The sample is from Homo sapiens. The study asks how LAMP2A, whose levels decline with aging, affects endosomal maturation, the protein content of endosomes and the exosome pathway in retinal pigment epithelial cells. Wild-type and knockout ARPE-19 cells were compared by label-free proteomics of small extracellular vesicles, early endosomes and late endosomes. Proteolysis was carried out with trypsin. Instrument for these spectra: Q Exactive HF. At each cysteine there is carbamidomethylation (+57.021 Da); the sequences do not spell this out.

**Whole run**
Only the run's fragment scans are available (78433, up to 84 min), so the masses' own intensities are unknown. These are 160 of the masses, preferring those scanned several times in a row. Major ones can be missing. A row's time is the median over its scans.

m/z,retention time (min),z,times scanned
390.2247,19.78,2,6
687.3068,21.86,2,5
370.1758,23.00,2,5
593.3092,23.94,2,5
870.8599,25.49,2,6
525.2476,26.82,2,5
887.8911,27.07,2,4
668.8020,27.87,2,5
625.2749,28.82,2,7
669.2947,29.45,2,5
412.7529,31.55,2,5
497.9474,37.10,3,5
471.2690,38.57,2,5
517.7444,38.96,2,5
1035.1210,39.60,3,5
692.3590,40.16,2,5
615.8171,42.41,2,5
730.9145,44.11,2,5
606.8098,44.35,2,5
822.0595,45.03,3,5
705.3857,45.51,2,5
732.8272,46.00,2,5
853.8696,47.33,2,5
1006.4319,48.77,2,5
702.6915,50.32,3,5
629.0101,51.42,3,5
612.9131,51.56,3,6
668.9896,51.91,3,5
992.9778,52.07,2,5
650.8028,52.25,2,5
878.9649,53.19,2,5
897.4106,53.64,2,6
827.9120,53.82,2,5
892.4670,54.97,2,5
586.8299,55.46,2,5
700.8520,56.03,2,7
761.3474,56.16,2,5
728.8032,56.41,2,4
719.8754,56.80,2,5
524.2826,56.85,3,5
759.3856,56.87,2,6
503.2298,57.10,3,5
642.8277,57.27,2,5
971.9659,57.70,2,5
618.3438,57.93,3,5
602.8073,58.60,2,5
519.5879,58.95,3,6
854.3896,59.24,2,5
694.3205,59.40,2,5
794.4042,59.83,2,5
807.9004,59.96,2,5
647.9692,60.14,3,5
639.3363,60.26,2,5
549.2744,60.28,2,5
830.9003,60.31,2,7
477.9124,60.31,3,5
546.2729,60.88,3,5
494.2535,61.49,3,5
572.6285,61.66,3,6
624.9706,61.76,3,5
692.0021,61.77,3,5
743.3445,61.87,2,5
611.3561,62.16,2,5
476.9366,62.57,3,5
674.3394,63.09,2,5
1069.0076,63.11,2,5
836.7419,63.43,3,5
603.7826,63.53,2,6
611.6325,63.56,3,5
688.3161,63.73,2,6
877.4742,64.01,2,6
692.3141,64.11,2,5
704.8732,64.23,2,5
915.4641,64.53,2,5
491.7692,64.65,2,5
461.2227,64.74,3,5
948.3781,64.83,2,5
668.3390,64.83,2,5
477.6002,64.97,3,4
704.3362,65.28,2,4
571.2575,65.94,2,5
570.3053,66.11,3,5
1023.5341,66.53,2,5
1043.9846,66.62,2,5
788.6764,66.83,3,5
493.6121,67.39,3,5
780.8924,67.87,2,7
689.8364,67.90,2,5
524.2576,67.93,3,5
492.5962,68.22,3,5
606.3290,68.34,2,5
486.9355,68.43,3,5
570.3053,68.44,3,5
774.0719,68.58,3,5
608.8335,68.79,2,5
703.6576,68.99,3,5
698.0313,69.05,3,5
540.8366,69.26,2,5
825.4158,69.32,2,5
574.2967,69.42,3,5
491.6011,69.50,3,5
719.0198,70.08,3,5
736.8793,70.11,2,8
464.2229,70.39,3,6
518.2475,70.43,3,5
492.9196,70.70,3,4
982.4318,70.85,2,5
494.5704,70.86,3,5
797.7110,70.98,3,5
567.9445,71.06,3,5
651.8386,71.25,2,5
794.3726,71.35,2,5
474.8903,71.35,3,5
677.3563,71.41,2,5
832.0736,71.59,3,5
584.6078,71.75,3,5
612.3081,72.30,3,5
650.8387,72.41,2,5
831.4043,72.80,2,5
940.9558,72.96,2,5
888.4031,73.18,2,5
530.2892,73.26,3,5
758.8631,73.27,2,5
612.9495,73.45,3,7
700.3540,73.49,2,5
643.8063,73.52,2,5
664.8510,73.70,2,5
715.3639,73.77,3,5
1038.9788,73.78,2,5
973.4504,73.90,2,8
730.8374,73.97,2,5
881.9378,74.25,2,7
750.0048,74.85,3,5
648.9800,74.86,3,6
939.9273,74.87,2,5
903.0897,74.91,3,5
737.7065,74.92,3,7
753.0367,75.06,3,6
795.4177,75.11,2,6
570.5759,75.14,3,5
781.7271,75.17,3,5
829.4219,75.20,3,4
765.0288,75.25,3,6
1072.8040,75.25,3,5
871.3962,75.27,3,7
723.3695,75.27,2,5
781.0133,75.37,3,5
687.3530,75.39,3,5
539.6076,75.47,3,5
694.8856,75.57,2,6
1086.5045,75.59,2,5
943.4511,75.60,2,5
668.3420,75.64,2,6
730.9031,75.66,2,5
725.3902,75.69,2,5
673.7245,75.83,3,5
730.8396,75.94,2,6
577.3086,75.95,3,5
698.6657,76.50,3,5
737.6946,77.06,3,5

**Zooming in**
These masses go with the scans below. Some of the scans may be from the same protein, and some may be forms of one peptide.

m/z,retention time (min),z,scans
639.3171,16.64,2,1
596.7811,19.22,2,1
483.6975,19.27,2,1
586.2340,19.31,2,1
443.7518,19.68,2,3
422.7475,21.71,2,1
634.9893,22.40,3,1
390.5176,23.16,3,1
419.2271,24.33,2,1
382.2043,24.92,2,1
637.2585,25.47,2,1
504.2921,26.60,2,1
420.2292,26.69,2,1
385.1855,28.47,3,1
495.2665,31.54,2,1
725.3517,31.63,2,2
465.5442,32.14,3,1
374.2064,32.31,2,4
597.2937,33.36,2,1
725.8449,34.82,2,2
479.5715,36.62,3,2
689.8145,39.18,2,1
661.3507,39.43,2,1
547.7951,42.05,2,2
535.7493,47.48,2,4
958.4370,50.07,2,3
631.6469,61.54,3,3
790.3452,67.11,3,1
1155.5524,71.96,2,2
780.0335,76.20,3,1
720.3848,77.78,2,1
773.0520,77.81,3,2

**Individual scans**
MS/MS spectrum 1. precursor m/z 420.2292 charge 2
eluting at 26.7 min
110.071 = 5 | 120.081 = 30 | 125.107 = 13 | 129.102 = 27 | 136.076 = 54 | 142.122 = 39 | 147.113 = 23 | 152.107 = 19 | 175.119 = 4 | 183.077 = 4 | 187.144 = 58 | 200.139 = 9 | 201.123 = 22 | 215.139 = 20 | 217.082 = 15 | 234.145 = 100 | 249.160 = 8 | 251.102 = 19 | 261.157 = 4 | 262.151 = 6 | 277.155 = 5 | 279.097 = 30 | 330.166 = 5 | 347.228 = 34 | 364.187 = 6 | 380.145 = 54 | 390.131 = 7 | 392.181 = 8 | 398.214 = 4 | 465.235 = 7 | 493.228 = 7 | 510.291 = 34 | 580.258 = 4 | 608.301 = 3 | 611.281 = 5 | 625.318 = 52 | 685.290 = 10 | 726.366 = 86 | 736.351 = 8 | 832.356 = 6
Interpreted peaks: 234.145 [y2], 726.366 [y6], 187.144 [a2], 380.145 [TDY internal], 136.076 [immonium Y], 625.318 [y5], 347.228 [y3], 510.291 [y4], 279.097 [DY internal], 129.102 [y1-H2O], 147.113 [y1], 201.123 [IS internal], 215.139 [b2], 251.102 [DY-CO internal], 217.082 [TD internal], 249.160 [YI-CO internal], 392.181 [DYI internal], 493.228 [b4], 465.235 [a4], 364.187 [YIS internal], 277.155 [YI internal], 330.166 [b3]
Best hit: LTDYISK
Match confidence: 0.99
Source protein: PRA1 family protein 3 (ARL6IP5, O75915)

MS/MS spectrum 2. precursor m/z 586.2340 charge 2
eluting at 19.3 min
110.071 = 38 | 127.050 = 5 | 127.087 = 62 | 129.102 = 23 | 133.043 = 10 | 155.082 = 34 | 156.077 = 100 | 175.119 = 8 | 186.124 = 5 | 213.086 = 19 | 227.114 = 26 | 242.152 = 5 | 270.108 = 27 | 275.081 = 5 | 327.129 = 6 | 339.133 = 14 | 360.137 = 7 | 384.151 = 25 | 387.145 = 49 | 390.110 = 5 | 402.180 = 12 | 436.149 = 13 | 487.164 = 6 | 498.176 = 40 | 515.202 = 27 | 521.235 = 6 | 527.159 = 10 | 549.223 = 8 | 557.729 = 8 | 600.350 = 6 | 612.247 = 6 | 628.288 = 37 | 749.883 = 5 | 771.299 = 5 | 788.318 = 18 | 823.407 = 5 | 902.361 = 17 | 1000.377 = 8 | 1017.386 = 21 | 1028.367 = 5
Interpreted peaks: 156.077 [y1], 127.087 [a2], 387.145 [y3], 498.176 [y4-NH3], 110.071 [immonium H], 628.288 [y5], 155.082 [b2], 515.202 [y4], 270.108 [b3], 227.114 [y2], 384.151 [b4], 1017.386 [y8], 213.086 [PD internal], 788.318 [y6], 902.361 [y7], 402.180 [CIQ internal], 133.043 [immonium C(cam)], 527.159 [b5-NH3], 557.729 [y9 2+], 360.137 [QCA internal], 487.164 [PDNC internal], 327.129 [PDN internal], 771.299 [y6-NH3], 242.152 [IQ internal], 390.110 [DNC internal], 275.081 [NC internal]
Best hit: GPDNCIQCAH
Match confidence: 0.99
Source protein: Epidermal growth factor receptor (EGFR, P00533)

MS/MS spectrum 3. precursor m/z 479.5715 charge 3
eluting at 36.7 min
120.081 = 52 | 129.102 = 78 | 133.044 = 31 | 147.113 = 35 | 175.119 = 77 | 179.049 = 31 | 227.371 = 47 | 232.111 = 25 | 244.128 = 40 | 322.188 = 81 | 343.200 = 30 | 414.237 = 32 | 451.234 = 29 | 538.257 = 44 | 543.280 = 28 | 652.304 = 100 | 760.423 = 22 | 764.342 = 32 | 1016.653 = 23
Interpreted peaks: 652.304 [y5], 322.188 [y2], 175.119 [y1], 120.081 [immonium F], 538.257 [y4], 244.128 [b2], 414.237 [b4], 343.200 [b3], 451.234 [y3], 543.280 [b5]
Best hit: DKVAELENSEFR
Match confidence: 0.99
Source protein: Lymphocyte function-associated antigen 3 (CD58, P19256)

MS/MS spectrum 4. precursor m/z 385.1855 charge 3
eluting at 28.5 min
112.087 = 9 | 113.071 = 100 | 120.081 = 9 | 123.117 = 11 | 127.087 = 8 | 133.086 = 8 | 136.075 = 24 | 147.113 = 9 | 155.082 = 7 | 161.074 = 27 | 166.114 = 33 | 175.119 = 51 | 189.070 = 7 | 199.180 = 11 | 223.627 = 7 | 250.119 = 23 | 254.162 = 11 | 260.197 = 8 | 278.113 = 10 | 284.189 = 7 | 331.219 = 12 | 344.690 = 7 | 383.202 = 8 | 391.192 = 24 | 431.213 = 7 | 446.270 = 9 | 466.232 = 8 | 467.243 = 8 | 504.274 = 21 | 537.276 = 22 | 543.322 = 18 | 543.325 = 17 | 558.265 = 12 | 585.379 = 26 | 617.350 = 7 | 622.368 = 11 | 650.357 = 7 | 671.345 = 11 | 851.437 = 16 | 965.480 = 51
Interpreted peaks: 175.119 [y1], 965.480 [y7], 166.114 [y2 2+], 161.074 [a2], 136.075 [immonium Y], 851.437 [y6], 331.219 [y2], 558.265 [y4-NH3], 671.345 [y5-NH3], 112.087 [immonium R-NH3], 223.627 [y3 2+], 344.690 [y5 2+], 189.070 [b2]
Best hit: GMNYLEDRR
Match confidence: 0.99
Source protein: Epidermal growth factor receptor (EGFR, P00533)

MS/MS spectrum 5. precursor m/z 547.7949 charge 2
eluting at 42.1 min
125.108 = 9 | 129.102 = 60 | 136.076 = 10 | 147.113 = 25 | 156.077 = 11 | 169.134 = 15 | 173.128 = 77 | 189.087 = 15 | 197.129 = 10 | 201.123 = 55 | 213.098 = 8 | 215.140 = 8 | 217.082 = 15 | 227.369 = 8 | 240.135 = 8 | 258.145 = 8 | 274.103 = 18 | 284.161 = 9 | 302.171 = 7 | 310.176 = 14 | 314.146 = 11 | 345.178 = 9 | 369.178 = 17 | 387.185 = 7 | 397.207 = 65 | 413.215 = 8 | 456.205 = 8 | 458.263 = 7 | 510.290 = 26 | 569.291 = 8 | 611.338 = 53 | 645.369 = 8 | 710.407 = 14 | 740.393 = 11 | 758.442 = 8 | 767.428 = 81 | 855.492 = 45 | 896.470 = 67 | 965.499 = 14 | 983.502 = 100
Interpreted peaks: 767.428 [y6], 896.470 [y7], 129.102 [y1-H2O], 147.113 [y1], 456.205 [b4], 569.291 [b5], 413.215 [y3]
Best hit: TPEQLLEHK
Match confidence: 0.98
Source protein: Zinc finger protein 827 (ZNF827, Q17R98)

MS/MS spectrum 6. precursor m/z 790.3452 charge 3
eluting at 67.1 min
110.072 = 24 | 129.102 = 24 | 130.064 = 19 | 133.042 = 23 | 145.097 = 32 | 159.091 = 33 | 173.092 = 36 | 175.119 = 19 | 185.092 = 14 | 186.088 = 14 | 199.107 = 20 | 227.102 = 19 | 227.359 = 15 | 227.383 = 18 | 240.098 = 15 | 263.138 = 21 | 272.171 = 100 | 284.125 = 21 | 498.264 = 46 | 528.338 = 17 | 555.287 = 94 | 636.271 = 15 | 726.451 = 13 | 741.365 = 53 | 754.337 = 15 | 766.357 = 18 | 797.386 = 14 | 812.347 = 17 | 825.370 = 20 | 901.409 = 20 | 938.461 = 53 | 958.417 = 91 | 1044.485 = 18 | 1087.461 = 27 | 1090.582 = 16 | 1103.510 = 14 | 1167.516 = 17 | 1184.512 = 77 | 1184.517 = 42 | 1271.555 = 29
Interpreted peaks: 272.171 [y2], 555.287 [y5], 958.417 [y8], 741.365 [y6], 938.461 [b9], 498.264 [y4], 1184.517 [y10], 173.092 [b2], 159.091 [immonium W], 145.097 [a2], 1271.555 [y11], 1087.461 [y9], 110.072 [immonium H], 133.042 [immonium C(cam)], 284.125 [PEG internal], 901.409 [y7], 825.370 [b8], 199.107 [PE-CO internal], 175.119 [y1], 227.102 [PE internal], 1167.516 [b11-H2O], 636.271 [y11 2+], 754.337 [b7], 185.092 [SP internal], 186.088 [GQ internal]
Best hit: ATGQVCHALCSPEGCWGPEPR
Match confidence: 0.99
Source protein: Epidermal growth factor receptor (EGFR, P00533)

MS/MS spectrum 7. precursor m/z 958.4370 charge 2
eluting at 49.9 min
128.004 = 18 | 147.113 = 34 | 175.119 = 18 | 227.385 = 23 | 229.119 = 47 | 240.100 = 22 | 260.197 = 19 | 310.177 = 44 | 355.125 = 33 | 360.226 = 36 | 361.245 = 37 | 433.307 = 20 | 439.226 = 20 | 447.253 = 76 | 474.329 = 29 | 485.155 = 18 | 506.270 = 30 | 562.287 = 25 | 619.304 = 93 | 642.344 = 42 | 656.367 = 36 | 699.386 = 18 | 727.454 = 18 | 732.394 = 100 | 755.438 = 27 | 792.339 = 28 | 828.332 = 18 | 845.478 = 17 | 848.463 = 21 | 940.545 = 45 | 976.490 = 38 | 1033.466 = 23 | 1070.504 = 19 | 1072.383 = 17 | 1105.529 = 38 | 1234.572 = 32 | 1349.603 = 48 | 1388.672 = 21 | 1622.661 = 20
Interpreted peaks: 1349.603 [y11], 310.177 [b3], 1105.529 [y9], 976.490 [y8], 361.245 [y3], 147.113 [y1], 1234.572 [y10], 474.329 [y4], 439.226 [b4], 260.197 [y2]
Best hit: (pyro)-QVVEQDEEEDEELTLK
Match confidence: 0.99
Source protein: Presenilin-1 (PSEN1, P49768)

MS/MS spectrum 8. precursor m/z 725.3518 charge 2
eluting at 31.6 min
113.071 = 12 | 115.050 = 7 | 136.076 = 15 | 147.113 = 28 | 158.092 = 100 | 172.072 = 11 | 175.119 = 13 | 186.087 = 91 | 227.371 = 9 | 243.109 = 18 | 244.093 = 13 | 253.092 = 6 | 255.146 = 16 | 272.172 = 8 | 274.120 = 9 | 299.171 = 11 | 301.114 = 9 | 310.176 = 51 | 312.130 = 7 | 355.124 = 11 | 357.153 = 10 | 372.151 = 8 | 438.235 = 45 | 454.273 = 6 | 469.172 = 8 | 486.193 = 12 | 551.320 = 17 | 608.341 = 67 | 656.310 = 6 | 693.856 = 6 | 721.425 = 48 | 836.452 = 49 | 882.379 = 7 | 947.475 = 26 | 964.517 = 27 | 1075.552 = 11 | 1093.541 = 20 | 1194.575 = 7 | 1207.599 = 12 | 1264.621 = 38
Interpreted peaks: 158.092 [a2], 186.087 [b2], 608.341 [y5], 310.176 [y2], 836.452 [y7], 721.425 [y6], 438.235 [y3], 1264.621 [y11], 147.113 [y1], 964.517 [y8], 947.475 [y8-NH3], 243.109 [b3], 551.320 [y4], 136.076 [immonium Y], 244.093 [NE internal], 486.193 [b5], 1207.599 [y10], 299.171 [GIQ internal], 1075.552 [y9-H2O], 172.072 [GN internal], 357.153 [b4], 301.114 [GNE internal], 469.172 [b5-NH3], 372.151 [NEQ internal]
Best hit: NAGNEQDLGIQYK
Match confidence: 0.99
Source protein: Catenin alpha-1 (CTNNA1, P35221)

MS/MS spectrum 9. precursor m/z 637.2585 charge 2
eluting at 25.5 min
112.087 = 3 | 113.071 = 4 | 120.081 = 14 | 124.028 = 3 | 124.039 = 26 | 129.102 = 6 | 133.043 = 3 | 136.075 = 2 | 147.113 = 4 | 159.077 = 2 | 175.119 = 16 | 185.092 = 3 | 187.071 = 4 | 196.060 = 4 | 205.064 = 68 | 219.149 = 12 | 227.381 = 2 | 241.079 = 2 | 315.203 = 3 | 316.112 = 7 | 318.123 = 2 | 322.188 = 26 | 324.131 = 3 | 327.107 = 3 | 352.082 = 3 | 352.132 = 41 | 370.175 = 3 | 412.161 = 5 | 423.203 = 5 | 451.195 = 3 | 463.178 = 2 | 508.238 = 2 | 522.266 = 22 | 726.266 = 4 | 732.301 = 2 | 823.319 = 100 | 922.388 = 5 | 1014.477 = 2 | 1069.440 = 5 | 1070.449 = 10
Interpreted peaks: 823.319 [y7], 205.064 [b2], 352.132 [b3], 175.119 [y1], 120.081 [immonium F], 412.161 [y7 2+], 922.388 [y8], 726.266 [y6], 185.092 [PS internal], 112.087 [immonium R-NH3], 133.043 [immonium C(cam)], 318.123 [y2-NH3]
Best hit: GM(ox)FVPSCSGCR
Match confidence: 0.99
Source protein: Isoform 1 of Natural resistance-associated macrophage protein 2 (SLC11A2, P49281-2) (or a close relative)

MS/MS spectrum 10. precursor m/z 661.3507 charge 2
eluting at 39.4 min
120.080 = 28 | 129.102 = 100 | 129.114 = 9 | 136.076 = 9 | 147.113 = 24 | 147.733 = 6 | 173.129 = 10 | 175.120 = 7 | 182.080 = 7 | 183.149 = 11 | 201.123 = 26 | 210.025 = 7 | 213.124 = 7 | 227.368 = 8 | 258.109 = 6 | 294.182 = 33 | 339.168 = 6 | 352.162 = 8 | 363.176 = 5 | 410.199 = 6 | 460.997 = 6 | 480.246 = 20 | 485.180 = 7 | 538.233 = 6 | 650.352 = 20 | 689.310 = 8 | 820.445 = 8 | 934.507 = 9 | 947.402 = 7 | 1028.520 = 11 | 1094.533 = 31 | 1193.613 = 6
Interpreted peaks: 129.102 [y1-H2O], 294.182 [y2], 1094.533 [y10], 120.080 [immonium F], 147.113 [y1], 650.352 [y6], 480.246 [y4], 1028.520 [b10], 934.507 [y9], 1193.613 [y11]
Best hit: KVCNGIGIGEFK
Match confidence: 0.99
Source protein: Epidermal growth factor receptor (EGFR, P00533)

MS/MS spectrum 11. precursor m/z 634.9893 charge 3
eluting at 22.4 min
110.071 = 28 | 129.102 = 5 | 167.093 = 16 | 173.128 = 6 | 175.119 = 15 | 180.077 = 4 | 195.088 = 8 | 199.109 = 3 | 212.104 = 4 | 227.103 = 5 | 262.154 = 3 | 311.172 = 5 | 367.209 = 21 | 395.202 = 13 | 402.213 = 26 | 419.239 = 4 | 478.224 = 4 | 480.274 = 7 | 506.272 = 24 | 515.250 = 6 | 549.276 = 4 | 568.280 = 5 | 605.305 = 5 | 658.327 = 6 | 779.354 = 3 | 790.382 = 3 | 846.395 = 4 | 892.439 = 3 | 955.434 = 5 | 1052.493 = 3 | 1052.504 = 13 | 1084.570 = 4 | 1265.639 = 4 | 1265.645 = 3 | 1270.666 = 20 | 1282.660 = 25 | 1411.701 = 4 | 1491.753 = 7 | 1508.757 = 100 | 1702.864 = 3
Interpreted peaks: 1508.757 [y14], 110.071 [immonium H], 1282.660 [y12], 367.209 [a4], 167.093 [GH-CO internal], 175.119 [y1], 395.202 [b4], 195.088 [GH internal], 173.128 [a2], 658.327 [y6], 227.103 [PE internal], 568.280 [y16 3+], 549.276 [y15 3+], 1411.701 [y13], 1265.639 [y12-NH3], 199.109 [PE-CO internal], 262.154 [y2]
Best hit: SLGHPEPLSNGRPQGNSR
Match confidence: 0.90
Source protein: Presenilin-1 (PSEN1, P49768)

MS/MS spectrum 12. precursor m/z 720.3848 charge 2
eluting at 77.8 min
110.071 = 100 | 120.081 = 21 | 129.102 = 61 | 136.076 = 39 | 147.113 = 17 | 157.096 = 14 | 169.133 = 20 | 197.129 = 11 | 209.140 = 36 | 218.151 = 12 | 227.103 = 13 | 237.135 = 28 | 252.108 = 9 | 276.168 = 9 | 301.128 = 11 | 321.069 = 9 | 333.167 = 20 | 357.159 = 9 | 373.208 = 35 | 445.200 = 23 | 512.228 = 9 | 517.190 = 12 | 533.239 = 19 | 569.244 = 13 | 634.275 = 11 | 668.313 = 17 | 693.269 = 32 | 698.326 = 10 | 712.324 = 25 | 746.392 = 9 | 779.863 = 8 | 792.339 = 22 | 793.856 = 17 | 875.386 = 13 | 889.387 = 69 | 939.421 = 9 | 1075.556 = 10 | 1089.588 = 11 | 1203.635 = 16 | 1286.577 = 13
Interpreted peaks: 110.071 [immonium H], 209.140 [a2], 237.135 [b2], 120.081 [immonium F], 333.167 [b3-H2O], 1203.635 [y11], 218.151 [y2], 1089.588 [y10], 1075.556 [b10], 746.392 [b7]
Best hit: HVNPVQALSEFKA
Match confidence: 0.85
Other contenders: something unlisted (0.15)
Source protein: Catenin alpha-1 (CTNNA1, P35221)

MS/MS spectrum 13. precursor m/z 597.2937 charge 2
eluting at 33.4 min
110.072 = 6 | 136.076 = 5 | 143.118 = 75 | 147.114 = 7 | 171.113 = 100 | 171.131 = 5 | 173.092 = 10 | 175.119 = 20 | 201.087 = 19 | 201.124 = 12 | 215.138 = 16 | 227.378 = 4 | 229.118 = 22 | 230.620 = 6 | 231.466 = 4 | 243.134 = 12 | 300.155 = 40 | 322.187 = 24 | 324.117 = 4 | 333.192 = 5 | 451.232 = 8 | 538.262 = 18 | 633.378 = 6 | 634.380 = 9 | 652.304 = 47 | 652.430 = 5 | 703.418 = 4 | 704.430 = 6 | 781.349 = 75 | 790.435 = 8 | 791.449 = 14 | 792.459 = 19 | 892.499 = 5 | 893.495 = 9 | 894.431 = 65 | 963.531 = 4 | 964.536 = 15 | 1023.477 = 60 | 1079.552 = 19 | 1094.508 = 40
Against scan 3, the neutral mass is about 243.12 Da lighter. The peaks in common include scan 3's y1, y2, y3, y4 and y5. Shifted by that mass: scan 3's b4 to 171.113 (b2 here), b5 to 300.155 (b3 here).
Interpreted peaks: 171.113 [b2], 143.118 [a2], 781.349 [y6], 894.431 [y7], 1023.477 [y8], 652.304 [y5], 1094.508 [y9], 300.155 [b3], 322.187 [y2], 175.119 [y1], 201.087 [AE internal], 538.262 [y4], 215.138 [EL-CO internal], 243.134 [EL internal], 173.092 [AE-CO internal], 451.232 [y3]
Best hit: VAELENSEFR
Match confidence: 0.99
Source protein: Lymphocyte function-associated antigen 3 (CD58, P19256)

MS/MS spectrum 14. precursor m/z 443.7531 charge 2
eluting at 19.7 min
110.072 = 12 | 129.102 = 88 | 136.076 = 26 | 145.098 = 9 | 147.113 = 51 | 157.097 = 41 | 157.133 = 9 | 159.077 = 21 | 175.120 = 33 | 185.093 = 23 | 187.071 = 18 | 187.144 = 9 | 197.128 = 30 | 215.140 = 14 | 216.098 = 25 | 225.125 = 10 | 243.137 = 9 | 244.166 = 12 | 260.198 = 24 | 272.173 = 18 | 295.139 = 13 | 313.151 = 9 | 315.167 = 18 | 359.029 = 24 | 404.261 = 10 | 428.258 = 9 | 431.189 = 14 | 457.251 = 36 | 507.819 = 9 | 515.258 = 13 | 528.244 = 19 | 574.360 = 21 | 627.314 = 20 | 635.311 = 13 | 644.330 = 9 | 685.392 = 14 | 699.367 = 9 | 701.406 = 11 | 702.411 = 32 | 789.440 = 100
Interpreted peaks: 789.440 [y7], 129.102 [y1-H2O], 147.113 [y1], 157.097 [a2], 702.411 [y6], 216.098 [SQ internal], 260.198 [y2], 185.093 [b2], 574.360 [y5], 627.314 [b6], 528.244 [b5], 315.167 [SQV internal], 431.189 [SQSQ internal], 685.392 [y6-NH3], 295.139 [b3-H2O], 244.166 [y4 2+], 313.151 [b3]
Best hit: PSQSQVLK
Match confidence: 0.99
Source protein: Isoform 1 of Natural resistance-associated macrophage protein 2 (SLC11A2, P49281-2) (or a close relative)

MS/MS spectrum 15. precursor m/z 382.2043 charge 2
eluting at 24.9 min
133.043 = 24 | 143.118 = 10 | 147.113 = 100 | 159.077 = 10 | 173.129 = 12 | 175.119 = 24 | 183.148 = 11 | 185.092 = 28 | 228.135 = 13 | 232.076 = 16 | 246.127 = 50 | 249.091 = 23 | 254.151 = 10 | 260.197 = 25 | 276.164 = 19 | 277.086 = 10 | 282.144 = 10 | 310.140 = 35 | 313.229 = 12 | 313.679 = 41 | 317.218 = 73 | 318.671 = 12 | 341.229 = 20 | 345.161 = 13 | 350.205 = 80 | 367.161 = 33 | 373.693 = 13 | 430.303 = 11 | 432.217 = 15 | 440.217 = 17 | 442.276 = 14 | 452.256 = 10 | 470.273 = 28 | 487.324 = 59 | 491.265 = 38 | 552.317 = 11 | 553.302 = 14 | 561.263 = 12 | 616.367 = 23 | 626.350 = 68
Interpreted peaks: 147.113 [y1], 350.205 [parent-CH4SO 2+], 317.218 [y3], 487.324 [y5], 260.197 [y2], 616.367 [y6], 249.091 [a2], 440.217 [b5-CH4SO], 553.302 [b6-CH4SO], 228.135 [GIG internal], 373.693 [parent-NH3 2+], 430.303 [y4], 277.086 [b2]
Best hit: M(ox)EGIGLK
Match confidence: 0.99
Source protein: PRA1 family protein 3 (ARL6IP5, O75915)

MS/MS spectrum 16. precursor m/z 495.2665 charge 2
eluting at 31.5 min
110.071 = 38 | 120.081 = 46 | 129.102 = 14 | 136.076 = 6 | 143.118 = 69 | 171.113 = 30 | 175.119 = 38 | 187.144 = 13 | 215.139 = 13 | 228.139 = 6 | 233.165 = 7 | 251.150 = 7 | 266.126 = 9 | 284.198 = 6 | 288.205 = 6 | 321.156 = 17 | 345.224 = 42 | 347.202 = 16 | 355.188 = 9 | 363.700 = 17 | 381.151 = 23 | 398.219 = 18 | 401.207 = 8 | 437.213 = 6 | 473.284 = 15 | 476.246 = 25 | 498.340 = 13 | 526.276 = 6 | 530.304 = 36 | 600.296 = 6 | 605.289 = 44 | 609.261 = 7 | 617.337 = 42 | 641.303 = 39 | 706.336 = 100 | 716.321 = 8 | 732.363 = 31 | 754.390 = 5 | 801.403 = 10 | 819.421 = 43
Interpreted peaks: 706.336 [y6], 143.118 [a2], 605.289 [y5], 819.421 [y7], 175.119 [y1], 171.113 [b2], 476.246 [y4], 347.202 [y3], 187.144 [LT-CO internal], 215.139 [LT internal], 801.403 [y7-H2O], 401.207 [y7-H2O 2+], 284.198 [b3]
Best hit: GLLTEEATR
Match confidence: 0.99
Source protein: Isoform 1 of Natural resistance-associated macrophage protein 2 (SLC11A2, P49281-2) (or a close relative)

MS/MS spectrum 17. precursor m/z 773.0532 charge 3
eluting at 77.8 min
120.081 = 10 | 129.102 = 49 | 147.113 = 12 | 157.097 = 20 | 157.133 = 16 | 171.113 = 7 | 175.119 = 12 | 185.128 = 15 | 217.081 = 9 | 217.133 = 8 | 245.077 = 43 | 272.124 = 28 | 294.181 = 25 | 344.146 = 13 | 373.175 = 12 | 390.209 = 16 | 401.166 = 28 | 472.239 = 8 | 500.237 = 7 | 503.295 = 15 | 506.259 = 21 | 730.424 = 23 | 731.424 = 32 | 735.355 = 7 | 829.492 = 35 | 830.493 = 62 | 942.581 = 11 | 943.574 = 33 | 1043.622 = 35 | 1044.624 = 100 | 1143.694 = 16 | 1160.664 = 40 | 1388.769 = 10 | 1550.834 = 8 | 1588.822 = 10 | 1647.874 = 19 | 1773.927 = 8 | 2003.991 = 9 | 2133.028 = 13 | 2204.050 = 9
Interpreted peaks: 129.102 [y1-H2O], 294.181 [y2], 506.259 [y4], 157.133 [a2], 185.128 [b2], 2133.028 [y19], 147.113 [y1], 120.081 [immonium F], 1588.822 [y14], 2003.991 [y18], 2204.050 [y20], 1773.927 [y16], 735.355 [y20 3+]
Best hit: IAEDDGKPRPAFSNALEPDFK
Match confidence: 0.90
Source protein: Dystroglycan 1 (DAG1, Q14118)
Apparently also in the isolation window: GVDEVTIVNILTNR/2 at m/z 771.93, with 157.097 [b2], 175.119 [y1], 272.124 [b3], 390.209 [y3], 401.166 [b4], 500.237 [b5], 503.295 [y4], 730.424 [y6], 829.492 [y7], 1043.622 [y9]

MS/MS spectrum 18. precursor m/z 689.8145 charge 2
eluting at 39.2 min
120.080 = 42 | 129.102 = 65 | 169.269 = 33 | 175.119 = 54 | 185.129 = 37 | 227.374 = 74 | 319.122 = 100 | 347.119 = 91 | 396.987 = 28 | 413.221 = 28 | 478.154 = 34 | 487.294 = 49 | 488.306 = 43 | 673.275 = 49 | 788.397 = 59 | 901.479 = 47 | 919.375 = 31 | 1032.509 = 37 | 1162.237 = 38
Interpreted peaks: 319.122 [a2], 347.119 [b2], 129.102 [y1-H2O], 788.397 [y7], 487.294 [y4], 901.479 [y8], 1032.509 [y9], 478.154 [b3]
Best hit: CWMIDADSRPK
Match confidence: 0.90
Source protein: Epidermal growth factor receptor (EGFR, P00533) (or a close relative)

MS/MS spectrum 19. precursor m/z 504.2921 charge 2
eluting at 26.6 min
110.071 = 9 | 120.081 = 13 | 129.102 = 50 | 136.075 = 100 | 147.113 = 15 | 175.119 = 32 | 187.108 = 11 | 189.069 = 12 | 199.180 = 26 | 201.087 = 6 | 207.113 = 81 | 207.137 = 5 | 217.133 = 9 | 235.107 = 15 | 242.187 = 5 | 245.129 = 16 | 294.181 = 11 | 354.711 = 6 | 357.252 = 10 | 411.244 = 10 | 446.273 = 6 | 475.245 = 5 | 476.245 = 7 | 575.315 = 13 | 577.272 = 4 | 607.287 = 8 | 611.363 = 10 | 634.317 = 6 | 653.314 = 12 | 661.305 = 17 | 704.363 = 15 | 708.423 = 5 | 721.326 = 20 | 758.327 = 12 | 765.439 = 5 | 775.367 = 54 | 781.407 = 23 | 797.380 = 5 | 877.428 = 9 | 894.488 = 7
Interpreted peaks: 129.102 [y1-H2O], 199.180 [a2], 781.407 [y6], 147.113 [y1], 120.081 [immonium F], 653.314 [y5], 294.181 [y2], 894.488 [y7]
Best hit: ILKETEFK
Match confidence: 0.99
Source protein: Epidermal growth factor receptor (EGFR, P00533)

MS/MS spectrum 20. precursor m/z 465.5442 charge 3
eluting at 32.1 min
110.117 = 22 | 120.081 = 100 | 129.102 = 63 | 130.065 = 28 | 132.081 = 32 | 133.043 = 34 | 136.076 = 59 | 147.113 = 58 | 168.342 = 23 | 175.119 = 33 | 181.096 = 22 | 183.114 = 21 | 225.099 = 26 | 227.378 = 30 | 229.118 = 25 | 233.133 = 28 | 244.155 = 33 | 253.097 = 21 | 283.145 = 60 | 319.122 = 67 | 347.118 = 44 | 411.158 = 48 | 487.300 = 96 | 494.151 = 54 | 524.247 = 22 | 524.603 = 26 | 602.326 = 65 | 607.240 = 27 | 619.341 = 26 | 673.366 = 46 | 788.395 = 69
Against scan 18, the neutral mass is about 16.00 Da heavier. The peaks in common include scan 18's b2, y4 and y7. Shifted by that mass: scan 18's b3 to 494.151.
Interpreted peaks: 487.300 [y4], 788.395 [y7], 319.122 [a2], 602.326 [y5], 129.102 [y1-H2O], 147.113 [y1], 494.151 [b3], 673.366 [y6], 347.118 [b2], 133.043 [a1], 244.155 [y4 2+], 607.240 [b4], 229.118 [ID internal]
Best hit: CWM(ox)IDADSRPK
Match confidence: 0.99
Source protein: Epidermal growth factor receptor (EGFR, P00533) (or a close relative)

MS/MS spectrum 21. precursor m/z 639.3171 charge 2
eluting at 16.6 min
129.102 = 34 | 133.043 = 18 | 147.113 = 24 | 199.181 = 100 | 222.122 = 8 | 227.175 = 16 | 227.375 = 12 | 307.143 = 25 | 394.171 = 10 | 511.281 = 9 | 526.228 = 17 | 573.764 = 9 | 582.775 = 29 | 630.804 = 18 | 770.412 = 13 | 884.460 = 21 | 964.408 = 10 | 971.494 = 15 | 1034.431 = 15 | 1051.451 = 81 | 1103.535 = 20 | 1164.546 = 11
Interpreted peaks: 199.181 [a2], 1051.451 [y9], 129.102 [y1-H2O], 582.775 [y10 2+], 307.143 [y2], 147.113 [y1], 884.460 [b8], 133.043 [immonium C(cam)], 630.804 [parent-NH3 2+], 526.228 [y9 2+], 227.175 [b2], 971.494 [b9], 1034.431 [y9-NH3], 770.412 [b7], 1164.546 [y10], 964.408 [y8], 394.171 [y3], 573.764 [y10-H2O 2+]
Best hit: IISNRGENSCK
Match confidence: 0.99
Source protein: Epidermal growth factor receptor (EGFR, P00533)

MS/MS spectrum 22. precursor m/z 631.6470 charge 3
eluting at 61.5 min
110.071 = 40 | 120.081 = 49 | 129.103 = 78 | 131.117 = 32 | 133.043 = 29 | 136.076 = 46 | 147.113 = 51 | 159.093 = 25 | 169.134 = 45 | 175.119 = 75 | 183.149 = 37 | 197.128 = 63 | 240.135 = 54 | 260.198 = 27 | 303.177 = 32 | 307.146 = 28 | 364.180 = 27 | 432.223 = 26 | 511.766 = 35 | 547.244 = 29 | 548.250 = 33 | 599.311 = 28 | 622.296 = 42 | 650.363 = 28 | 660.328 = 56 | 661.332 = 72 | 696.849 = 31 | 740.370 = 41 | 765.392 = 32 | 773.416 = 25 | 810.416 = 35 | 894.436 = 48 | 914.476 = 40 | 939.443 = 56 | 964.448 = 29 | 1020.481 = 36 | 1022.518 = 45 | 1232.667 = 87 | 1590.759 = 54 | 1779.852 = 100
Interpreted peaks: 1232.667 [y10], 175.119 [y1], 1590.759 [b14], 120.081 [immonium F], 894.436 [y7], 1022.518 [y8], 622.296 [b11 2+], 740.370 [y12 2+], 511.766 [y8 2+], 765.392 [y6], 303.177 [y2], 696.849 [y11 2+], 133.043 [immonium C(cam)], 650.363 [y5]
Best hit: N(deam)GLQSCPIKEDSFLQR
Match confidence: 0.55
Other contenders: NGLQSCPIKEDSFLQR selected as M+1 (0.30); something unlisted (0.15)
Source protein: Epidermal growth factor receptor (EGFR, P00533)

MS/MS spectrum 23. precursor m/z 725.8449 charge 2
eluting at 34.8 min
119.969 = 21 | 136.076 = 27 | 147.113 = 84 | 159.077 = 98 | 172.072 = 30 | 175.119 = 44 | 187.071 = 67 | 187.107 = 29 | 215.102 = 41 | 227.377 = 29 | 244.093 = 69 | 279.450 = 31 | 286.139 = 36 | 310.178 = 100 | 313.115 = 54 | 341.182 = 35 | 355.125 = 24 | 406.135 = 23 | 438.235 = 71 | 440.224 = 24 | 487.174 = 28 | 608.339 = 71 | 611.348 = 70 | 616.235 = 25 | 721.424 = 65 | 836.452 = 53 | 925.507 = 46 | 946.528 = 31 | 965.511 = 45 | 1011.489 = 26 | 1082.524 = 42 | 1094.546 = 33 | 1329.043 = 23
Against scan 8, this peptide measures about 0.99 Da heavier. The peaks in common include scan 8's y1, y2, y3, y5, y6 and y7. Shifted by that mass: scan 8's b2 to 187.071, b3 to 244.093, b5 to 487.174.
Interpreted peaks: 310.178 [y2], 159.077 [a2], 147.113 [y1], 438.235 [y3], 608.339 [y5], 244.093 [b3], 187.071 [b2], 721.424 [y6], 836.452 [y7], 286.139 [DLG internal], 172.072 [GN internal], 487.174 [b5], 136.076 [immonium Y]
Best hit: N(deam)AGNEQDLGIQYK
Match confidence: 0.98
Source protein: Catenin alpha-1 (CTNNA1, P35221)

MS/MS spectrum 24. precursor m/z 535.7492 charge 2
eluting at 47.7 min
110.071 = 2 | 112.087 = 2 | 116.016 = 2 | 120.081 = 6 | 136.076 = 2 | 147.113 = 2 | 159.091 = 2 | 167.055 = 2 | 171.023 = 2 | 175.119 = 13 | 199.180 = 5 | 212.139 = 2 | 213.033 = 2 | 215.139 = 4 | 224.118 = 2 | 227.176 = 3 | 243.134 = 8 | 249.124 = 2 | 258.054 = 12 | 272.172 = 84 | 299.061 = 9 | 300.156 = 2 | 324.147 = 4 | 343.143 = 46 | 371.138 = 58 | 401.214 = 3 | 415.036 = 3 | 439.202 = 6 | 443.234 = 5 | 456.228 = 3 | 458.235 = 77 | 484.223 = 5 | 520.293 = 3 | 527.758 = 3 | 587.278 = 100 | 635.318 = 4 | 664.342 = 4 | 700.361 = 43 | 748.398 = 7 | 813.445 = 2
Interpreted peaks: 587.278 [y5], 272.172 [y2], 458.235 [y4], 371.138 [b3], 343.143 [a3], 700.361 [y6], 175.119 [y1], 258.054 [b2], 243.134 [LE internal], 484.223 [b4], 199.180 [LL-CO internal], 215.139 [LE-CO internal], 227.176 [LL internal], 456.228 [a4], 401.214 [y3], 813.445 [y7], 112.087 [immonium R-NH3], 300.156 [LEG internal]
Best hit: CN(-nh3)LLEGEPR
Match confidence: 0.90
Source protein: Epidermal growth factor receptor (EGFR, P00533)

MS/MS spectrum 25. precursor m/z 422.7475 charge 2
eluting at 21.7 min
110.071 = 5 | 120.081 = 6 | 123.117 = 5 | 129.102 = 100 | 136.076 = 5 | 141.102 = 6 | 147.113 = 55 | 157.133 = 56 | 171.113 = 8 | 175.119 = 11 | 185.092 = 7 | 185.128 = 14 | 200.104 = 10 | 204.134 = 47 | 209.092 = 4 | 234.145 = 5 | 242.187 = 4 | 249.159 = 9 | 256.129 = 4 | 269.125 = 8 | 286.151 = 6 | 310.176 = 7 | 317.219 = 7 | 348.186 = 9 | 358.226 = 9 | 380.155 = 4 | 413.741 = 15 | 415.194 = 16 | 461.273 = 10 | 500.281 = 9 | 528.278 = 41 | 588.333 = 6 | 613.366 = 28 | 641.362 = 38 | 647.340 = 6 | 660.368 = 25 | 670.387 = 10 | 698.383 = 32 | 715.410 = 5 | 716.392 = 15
Interpreted peaks: 129.102 [y1-H2O], 147.113 [y1], 204.134 [y2], 528.278 [b4], 641.362 [b5], 698.383 [b6], 613.366 [a5], 415.194 [b3], 413.741 [parent-H2O 2+], 670.387 [a6], 358.226 [y6 2+], 500.281 [a4], 269.125 [b2-NH3], 171.113 [LG internal], 317.219 [y3], 286.151 [b2], 256.129 [b4-NH3 2+]
Best hit: ERELLGK
Match confidence: 0.99
Source protein: Extended synaptotagmin-1 (ESYT1, Q9BSJ8)

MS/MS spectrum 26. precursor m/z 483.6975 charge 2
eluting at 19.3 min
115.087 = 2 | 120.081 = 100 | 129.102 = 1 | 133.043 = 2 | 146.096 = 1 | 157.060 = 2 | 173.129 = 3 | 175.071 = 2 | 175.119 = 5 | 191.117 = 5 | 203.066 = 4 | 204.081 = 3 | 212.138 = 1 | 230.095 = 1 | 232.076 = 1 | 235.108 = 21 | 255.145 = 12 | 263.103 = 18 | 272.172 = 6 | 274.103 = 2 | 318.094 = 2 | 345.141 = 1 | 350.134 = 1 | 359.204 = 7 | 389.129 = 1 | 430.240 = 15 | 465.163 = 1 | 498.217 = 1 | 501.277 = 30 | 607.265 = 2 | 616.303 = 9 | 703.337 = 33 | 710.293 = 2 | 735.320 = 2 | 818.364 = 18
Interpreted peaks: 175.119 [y1], 204.081 [a2], 735.320 [y6], 607.265 [y5], 133.043 [a1], 232.076 [b2]
Best hit: CAQQCSGR
Match confidence: 0.55
Other contenders: something unlisted (0.45)
Source protein: Epidermal growth factor receptor (EGFR, P00533), if the peptide is right

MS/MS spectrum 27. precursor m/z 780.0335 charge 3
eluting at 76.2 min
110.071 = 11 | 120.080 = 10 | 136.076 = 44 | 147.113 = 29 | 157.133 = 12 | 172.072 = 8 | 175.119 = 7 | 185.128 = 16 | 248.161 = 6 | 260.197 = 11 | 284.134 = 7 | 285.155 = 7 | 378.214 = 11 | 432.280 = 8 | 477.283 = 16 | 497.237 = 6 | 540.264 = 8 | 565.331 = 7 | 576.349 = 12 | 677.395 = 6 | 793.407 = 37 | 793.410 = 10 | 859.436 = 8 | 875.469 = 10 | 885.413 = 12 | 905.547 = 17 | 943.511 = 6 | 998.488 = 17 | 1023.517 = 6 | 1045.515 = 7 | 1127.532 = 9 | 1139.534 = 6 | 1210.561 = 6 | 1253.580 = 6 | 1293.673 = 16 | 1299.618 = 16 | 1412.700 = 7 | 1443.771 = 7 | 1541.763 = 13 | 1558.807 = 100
Interpreted peaks: 136.076 [immonium Y], 147.113 [y1], 477.283 [b4], 576.349 [b5], 378.214 [b3], 110.071 [immonium H], 793.410 [y7], 875.469 [b8-H2O], 540.264 [y4], 1139.534 [b10], 1253.580 [b11], 677.395 [b6]
Best hit: (fo)-VIHVVTSEMDNYEPGVYTEK
Match confidence: 0.35
Other contenders: something unlisted (0.65)
Source protein: Catenin alpha-1 (CTNNA1, P35221), if the peptide is right

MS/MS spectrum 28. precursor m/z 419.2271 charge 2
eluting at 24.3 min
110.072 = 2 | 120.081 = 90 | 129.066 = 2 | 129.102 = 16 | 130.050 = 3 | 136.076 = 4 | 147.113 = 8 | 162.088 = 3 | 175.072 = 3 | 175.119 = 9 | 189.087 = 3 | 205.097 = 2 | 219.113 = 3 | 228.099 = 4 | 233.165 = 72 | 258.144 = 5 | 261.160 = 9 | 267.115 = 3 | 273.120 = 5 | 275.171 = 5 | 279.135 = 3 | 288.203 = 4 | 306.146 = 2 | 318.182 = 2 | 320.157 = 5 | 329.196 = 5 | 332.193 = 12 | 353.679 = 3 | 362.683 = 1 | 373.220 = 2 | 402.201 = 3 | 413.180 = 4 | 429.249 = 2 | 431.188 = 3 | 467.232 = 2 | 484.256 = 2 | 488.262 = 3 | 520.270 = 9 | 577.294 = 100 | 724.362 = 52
Interpreted peaks: 577.294 [y6], 120.081 [immonium F], 233.165 [a2], 724.362 [y7], 129.102 [y1-H2O], 332.193 [y3], 261.160 [b2], 520.270 [y5], 147.113 [y1], 273.120 [SGQ internal], 258.144 [y2-NH3], 275.171 [y2], 353.679 [y7-H2O 2+], 189.087 [TS internal], 402.201 [y4-NH3], 318.182 [b3], 205.097 [FG internal], 306.146 [FGT internal], 362.683 [y7 2+]
Best hit: LFGTSGQK
Match confidence: 0.99
Source protein: Epidermal growth factor receptor (EGFR, P00533)

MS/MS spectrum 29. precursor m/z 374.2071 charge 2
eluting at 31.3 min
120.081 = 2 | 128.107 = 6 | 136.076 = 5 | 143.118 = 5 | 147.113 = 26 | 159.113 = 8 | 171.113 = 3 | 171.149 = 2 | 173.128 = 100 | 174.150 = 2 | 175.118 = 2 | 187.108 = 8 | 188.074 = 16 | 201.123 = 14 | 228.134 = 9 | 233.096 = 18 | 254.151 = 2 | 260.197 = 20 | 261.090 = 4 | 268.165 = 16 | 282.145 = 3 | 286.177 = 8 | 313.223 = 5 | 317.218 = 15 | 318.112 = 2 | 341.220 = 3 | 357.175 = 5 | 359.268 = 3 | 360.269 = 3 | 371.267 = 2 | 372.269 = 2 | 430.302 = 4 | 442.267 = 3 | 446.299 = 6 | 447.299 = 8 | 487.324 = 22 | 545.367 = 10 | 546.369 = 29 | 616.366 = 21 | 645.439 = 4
Compared with scan 15, this peptide measures about 15.99 Da lighter. The peaks in common include that scan's y1, y2, y3, y4, y5 and y6. Moved by the same mass: scan 15's b2 to 261.090.
Interpreted peaks: 147.113 [y1], 487.324 [y5], 616.366 [y6], 260.197 [y2], 233.096 [a2], 317.218 [y3], 228.134 [GIG internal], 357.175 [EGIG internal], 430.302 [y4], 261.090 [b2], 341.220 [GIGL internal], 318.112 [b3]
Best hit: MEGIGLK
Match confidence: 0.99
Source protein: PRA1 family protein 3 (ARL6IP5, O75915)

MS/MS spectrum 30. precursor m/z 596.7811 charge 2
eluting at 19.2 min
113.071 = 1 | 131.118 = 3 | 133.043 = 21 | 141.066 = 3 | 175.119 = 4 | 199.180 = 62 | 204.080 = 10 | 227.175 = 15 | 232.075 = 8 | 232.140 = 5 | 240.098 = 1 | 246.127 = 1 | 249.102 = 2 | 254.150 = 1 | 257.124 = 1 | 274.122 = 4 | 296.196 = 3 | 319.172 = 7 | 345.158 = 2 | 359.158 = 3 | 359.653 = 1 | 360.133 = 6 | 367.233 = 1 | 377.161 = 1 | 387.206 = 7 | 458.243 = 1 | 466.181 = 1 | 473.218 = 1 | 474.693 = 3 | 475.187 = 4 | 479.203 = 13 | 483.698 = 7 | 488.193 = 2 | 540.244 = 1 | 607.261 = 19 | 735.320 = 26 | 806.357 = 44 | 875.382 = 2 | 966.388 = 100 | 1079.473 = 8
Interpreted peaks: 966.388 [y8], 199.180 [a2], 806.357 [y7], 735.320 [y6], 133.043 [immonium C(cam)], 607.261 [y5], 227.175 [b2], 479.203 [y4], 204.080 [CA-CO internal], 232.075 [CA internal], 1079.473 [y9], 387.206 [b3], 483.698 [y8 2+], 319.172 [y3], 360.133 [CAQ internal], 232.140 [y2], 274.122 [IC internal], 475.187 [y8-NH3 2+], 175.119 [y1], 474.693 [y8-H2O 2+], 359.158 [y6-H2O 2+], 488.193 [CAQQ internal], 345.158 [ICA internal], 359.653 [y6-NH3 2+], 540.244 [y9 2+], 458.243 [b4], 257.124 [QQ internal], 246.127 [IC-CO internal], 473.218 [ICAQ internal]
Best hit: IICAQQCSGR
Match confidence: 0.99
Source protein: Epidermal growth factor receptor (EGFR, P00533)

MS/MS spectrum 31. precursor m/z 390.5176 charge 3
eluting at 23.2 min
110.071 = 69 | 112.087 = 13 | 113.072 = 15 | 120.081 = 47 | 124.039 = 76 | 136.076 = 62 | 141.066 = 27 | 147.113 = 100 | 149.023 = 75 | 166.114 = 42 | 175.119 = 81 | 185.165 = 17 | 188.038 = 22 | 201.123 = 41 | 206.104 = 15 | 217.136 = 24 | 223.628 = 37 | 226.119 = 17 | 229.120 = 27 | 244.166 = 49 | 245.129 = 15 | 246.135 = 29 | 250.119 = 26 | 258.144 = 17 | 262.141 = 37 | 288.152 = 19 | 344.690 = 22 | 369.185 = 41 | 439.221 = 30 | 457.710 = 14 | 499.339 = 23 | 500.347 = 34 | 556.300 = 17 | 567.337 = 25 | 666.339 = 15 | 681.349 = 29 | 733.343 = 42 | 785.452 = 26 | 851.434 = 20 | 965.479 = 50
Relative to scan 4, this peptide measures about 16.00 Da heavier. Recurring here: scan 4's y1, y2 2+, y3 2+, y5 2+, y6 and y7.
Interpreted peaks: 175.119 [y1], 136.076 [immonium Y], 965.479 [y7], 166.114 [y2 2+], 369.185 [parent-CH4SO 3+], 223.628 [y3 2+], 141.066 [b2-CH4SO], 344.690 [y5 2+], 851.434 [y6], 288.152 [y4 2+], 112.087 [immonium R-NH3]
Best hit: GM(ox)NYLEDRR
Match confidence: 0.99
Source protein: Epidermal growth factor receptor (EGFR, P00533)

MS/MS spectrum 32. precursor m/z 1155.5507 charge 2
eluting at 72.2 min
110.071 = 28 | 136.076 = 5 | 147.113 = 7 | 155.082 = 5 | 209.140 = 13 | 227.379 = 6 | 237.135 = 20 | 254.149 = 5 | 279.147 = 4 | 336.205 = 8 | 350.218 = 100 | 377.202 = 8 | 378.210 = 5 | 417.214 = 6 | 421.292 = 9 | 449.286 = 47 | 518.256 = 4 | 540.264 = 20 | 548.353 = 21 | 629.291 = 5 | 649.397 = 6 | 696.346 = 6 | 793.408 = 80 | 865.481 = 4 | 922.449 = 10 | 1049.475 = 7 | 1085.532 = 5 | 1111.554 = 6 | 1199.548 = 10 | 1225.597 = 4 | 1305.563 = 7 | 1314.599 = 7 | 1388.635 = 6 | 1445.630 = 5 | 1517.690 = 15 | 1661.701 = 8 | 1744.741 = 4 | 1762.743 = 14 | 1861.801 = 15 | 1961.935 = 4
Interpreted peaks: 350.218 [b3], 793.408 [y7], 449.286 [b4], 110.071 [immonium H], 548.353 [b5], 540.264 [y4], 237.135 [HV internal], 1517.690 [b13], 1861.801 [y16], 1762.743 [y15], 209.140 [HV-CO internal], 922.449 [y8], 1199.548 [y10], 421.292 [a4], 377.202 [y3], 336.205 [HVV internal], 1661.701 [y14], 1049.475 [y18 2+], 1314.599 [y11], 147.113 [y1], 417.214 [PGVY internal], 1388.635 [b12], 649.397 [b6], 1111.554 [b10], 696.346 [y6], 155.082 [PG internal], 136.076 [immonium Y], 1445.630 [y12], 1085.532 [y9], 254.149 [PGV internal], 865.481 [b8], 1225.597 [b11], 518.256 [PGVYT internal], 1744.741 [y15-H2O]
Best hit: VIHVVTSEMDNYEPGVYTEK
Match confidence: 0.99
Source protein: Catenin alpha-1 (CTNNA1, P35221)

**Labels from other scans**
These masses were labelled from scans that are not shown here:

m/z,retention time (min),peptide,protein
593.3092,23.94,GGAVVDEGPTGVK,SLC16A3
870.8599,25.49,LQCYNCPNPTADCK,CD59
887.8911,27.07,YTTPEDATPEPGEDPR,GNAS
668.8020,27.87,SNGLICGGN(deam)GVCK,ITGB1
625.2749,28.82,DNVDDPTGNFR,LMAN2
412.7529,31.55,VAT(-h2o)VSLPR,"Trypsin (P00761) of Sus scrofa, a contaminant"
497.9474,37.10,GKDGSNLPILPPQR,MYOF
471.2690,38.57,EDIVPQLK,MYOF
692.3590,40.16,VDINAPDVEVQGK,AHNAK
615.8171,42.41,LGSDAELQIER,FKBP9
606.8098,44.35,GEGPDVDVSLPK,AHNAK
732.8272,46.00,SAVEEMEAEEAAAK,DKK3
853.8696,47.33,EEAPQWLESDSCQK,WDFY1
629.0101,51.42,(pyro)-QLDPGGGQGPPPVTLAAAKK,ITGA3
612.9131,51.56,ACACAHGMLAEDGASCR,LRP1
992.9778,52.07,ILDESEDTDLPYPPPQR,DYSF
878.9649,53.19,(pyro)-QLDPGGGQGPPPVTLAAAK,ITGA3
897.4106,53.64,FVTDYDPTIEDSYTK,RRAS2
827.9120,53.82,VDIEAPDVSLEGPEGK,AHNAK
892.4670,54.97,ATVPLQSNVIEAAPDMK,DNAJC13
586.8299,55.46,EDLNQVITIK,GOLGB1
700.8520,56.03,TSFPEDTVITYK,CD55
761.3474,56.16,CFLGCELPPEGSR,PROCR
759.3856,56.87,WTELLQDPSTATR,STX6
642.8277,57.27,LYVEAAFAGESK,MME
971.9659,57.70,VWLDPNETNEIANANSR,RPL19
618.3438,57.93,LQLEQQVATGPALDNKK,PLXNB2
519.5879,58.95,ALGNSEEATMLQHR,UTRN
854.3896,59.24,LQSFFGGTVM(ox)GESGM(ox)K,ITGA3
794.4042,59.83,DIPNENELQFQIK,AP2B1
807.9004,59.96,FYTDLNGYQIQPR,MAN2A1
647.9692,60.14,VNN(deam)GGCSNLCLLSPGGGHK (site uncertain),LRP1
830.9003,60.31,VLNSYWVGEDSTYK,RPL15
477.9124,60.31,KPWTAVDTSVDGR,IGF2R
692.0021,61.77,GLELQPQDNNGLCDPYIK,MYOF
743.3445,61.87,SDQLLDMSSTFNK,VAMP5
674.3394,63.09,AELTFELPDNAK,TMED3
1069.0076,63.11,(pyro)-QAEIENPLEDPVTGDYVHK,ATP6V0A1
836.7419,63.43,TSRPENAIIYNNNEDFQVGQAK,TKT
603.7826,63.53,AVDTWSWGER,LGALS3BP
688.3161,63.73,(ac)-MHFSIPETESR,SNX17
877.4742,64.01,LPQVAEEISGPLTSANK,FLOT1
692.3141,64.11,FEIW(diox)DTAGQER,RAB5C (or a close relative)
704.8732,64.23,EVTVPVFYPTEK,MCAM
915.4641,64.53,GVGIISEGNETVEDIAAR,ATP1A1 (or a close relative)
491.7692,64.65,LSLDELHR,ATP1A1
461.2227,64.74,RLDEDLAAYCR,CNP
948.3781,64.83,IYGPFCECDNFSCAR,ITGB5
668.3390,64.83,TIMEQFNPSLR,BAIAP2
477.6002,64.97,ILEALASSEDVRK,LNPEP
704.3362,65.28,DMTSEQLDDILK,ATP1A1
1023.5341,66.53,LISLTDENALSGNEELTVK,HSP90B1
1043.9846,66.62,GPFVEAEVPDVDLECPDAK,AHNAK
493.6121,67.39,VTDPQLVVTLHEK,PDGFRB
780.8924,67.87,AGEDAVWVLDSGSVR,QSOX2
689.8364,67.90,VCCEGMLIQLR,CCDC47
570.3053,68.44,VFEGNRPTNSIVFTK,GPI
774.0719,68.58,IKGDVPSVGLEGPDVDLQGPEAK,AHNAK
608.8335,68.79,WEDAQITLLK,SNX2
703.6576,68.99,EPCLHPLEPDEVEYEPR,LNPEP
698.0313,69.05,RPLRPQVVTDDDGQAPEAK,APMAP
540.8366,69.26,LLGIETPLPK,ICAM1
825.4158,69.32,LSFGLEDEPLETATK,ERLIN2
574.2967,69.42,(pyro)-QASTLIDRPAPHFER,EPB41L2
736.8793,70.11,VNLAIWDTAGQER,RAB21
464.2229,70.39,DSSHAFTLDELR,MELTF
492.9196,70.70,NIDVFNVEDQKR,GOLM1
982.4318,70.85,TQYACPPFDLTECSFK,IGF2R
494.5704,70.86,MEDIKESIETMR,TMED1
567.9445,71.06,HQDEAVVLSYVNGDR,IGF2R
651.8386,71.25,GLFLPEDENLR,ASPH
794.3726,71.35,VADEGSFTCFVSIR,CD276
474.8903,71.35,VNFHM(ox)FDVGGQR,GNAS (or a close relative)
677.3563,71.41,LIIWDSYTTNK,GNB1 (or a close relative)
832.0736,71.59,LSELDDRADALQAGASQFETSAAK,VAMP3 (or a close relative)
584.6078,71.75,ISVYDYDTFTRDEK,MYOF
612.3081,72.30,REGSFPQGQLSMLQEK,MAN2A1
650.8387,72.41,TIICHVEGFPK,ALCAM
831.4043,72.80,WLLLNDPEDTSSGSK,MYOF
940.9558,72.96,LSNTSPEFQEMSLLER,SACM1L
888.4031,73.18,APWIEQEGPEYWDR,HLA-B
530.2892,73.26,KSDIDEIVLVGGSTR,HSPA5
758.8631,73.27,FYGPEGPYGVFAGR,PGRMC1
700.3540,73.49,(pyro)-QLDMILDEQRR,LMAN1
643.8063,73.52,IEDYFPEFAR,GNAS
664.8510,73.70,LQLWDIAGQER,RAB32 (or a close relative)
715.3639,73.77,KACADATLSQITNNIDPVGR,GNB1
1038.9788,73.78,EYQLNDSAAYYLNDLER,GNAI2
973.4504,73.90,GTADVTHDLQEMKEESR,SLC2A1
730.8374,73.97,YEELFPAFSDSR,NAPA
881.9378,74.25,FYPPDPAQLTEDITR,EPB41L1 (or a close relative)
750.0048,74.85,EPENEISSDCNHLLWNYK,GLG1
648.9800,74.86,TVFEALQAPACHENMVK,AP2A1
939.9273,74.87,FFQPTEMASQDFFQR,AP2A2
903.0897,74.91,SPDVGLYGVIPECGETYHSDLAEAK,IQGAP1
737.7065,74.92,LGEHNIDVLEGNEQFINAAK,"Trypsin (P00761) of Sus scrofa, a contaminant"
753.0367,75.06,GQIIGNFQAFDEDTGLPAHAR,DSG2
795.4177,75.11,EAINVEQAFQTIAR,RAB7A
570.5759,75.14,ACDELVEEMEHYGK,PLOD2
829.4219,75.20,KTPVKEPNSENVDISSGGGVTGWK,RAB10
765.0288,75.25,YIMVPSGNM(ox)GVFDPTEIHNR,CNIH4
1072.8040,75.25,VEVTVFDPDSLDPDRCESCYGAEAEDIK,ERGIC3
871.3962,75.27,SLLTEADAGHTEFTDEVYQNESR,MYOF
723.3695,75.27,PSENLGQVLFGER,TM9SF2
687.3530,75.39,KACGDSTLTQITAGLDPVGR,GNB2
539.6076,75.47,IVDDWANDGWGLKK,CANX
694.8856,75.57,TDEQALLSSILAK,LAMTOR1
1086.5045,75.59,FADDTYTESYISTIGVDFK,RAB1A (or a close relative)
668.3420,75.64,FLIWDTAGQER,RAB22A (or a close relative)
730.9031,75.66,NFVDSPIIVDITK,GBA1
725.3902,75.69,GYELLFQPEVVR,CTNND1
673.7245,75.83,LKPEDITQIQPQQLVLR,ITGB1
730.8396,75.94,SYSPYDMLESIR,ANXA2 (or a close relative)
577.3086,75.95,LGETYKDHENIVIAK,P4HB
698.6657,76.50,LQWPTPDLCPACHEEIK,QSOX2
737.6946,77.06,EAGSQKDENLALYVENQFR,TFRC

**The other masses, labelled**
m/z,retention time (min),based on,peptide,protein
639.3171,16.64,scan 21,IISNRGENSCK,EGFR
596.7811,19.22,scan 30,IICAQQCSGR,EGFR
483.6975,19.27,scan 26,CAQQCSGR (uncertain),"EGFR, if the peptide is right"
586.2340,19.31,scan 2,GPDNCIQCAH,EGFR
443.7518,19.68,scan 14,PSQSQVLK,SLC11A2 (or a close relative)
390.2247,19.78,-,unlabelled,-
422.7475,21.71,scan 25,ERELLGK,ESYT1
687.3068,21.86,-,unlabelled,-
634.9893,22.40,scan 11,SLGHPEPLSNGRPQGNSR,PSEN1
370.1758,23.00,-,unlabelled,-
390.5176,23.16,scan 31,GM(ox)NYLEDRR,EGFR
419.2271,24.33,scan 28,LFGTSGQK,EGFR
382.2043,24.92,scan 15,M(ox)EGIGLK,ARL6IP5
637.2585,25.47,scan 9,GM(ox)FVPSCSGCR,SLC11A2 (or a close relative)
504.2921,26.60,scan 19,ILKETEFK,EGFR
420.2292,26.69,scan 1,LTDYISK,ARL6IP5
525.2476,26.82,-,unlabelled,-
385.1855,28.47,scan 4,GMNYLEDRR,EGFR
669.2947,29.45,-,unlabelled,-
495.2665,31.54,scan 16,GLLTEEATR,SLC11A2 (or a close relative)
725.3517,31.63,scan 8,NAGNEQDLGIQYK,CTNNA1
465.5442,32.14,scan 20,CWM(ox)IDADSRPK,EGFR (or a close relative)
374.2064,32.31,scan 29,MEGIGLK,ARL6IP5
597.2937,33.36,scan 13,VAELENSEFR,CD58
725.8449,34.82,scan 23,N(deam)AGNEQDLGIQYK,CTNNA1
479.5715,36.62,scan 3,DKVAELENSEFR,CD58
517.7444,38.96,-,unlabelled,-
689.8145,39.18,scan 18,CWMIDADSRPK,EGFR (or a close relative)
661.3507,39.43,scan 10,KVCNGIGIGEFK,EGFR
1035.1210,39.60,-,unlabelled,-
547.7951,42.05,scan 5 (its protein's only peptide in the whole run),TPEQLLEHK,ZNF827 (rests on one peptide)
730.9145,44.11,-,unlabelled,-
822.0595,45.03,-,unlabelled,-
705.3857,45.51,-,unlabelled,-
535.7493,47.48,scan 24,CN(-nh3)LLEGEPR,EGFR
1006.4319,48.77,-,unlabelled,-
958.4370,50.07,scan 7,(pyro)-QVVEQDEEEDEELTLK,PSEN1
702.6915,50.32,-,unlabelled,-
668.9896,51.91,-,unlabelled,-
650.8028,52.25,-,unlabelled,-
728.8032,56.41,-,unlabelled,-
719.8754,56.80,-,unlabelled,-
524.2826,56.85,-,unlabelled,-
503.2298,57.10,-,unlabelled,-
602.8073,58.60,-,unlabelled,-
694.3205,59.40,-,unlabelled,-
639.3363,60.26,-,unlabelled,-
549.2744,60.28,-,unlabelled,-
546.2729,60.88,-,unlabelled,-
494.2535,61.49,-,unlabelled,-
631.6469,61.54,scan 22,N(deam)GLQSCPIKEDSFLQR (modification uncertain),EGFR
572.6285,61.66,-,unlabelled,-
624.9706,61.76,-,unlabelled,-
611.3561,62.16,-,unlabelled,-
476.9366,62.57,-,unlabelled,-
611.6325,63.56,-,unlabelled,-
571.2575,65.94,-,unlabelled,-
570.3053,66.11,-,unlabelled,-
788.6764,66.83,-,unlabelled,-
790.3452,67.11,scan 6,ATGQVCHALCSPEGCWGPEPR,EGFR
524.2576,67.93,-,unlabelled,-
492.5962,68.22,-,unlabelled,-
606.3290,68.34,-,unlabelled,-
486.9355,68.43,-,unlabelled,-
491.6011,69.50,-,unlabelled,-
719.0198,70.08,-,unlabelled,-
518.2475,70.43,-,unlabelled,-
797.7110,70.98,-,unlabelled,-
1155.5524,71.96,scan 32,VIHVVTSEMDNYEPGVYTEK,CTNNA1
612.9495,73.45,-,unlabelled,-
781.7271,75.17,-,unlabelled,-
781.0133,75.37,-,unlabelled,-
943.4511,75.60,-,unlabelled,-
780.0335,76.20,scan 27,(fo)-VIHVVTSEMDNYEPGVYTEK (only a guess),"CTNNA1, if the peptide is right"
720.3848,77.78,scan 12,HVNPVQALSEFKA,CTNNA1
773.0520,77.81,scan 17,IAEDDGKPRPAFSNALEPDFK,DAG1

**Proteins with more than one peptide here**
- Scans 1, 15 and 29: 2 peptides of PRA1 family protein 3 (ARL6IP5, O75915). These scans cover residues 152-158 and 179-185 of its 188 residues.
- Scans 2, 4, 6, 10, 18, 19, 20, 21, 22, 24, 28, 30 and 31: 11 peptides of Epidermal growth factor receptor (EGFR, P00533). These scans cover residues 213-222, 335-346, 480-487, 490-521, 539-547, 575-584, 706-713, 824-832, 950-960 and 1053-1068 of its 1210 residues. 1 of the peptides could also come from a close relative. Scan 26 may belong here too.
- Scans 3 and 13: 2 peptides of Lymphocyte function-associated antigen 3 (CD58, P19256). These scans cover residues 61-72 of its 250 residues.
- Scans 7 and 11: 2 peptides of Presenilin-1 (PSEN1, P49768). These scans cover residues 43-76 of its 467 residues.
- Scans 8, 12, 23 and 32: 3 peptides of Catenin alpha-1 (CTNNA1, P35221). These scans cover residues 166-178, 552-571 and 890-902 of its 906 residues. Scan 27 may belong here too.
- Scans 9, 14 and 16: 3 peptides of Isoform 1 of Natural resistance-associated macrophage protein 2 (SLC11A2, P49281-2). These scans cover residues 231-249 and 549-557 of its 561 residues. Each could also come from a close relative.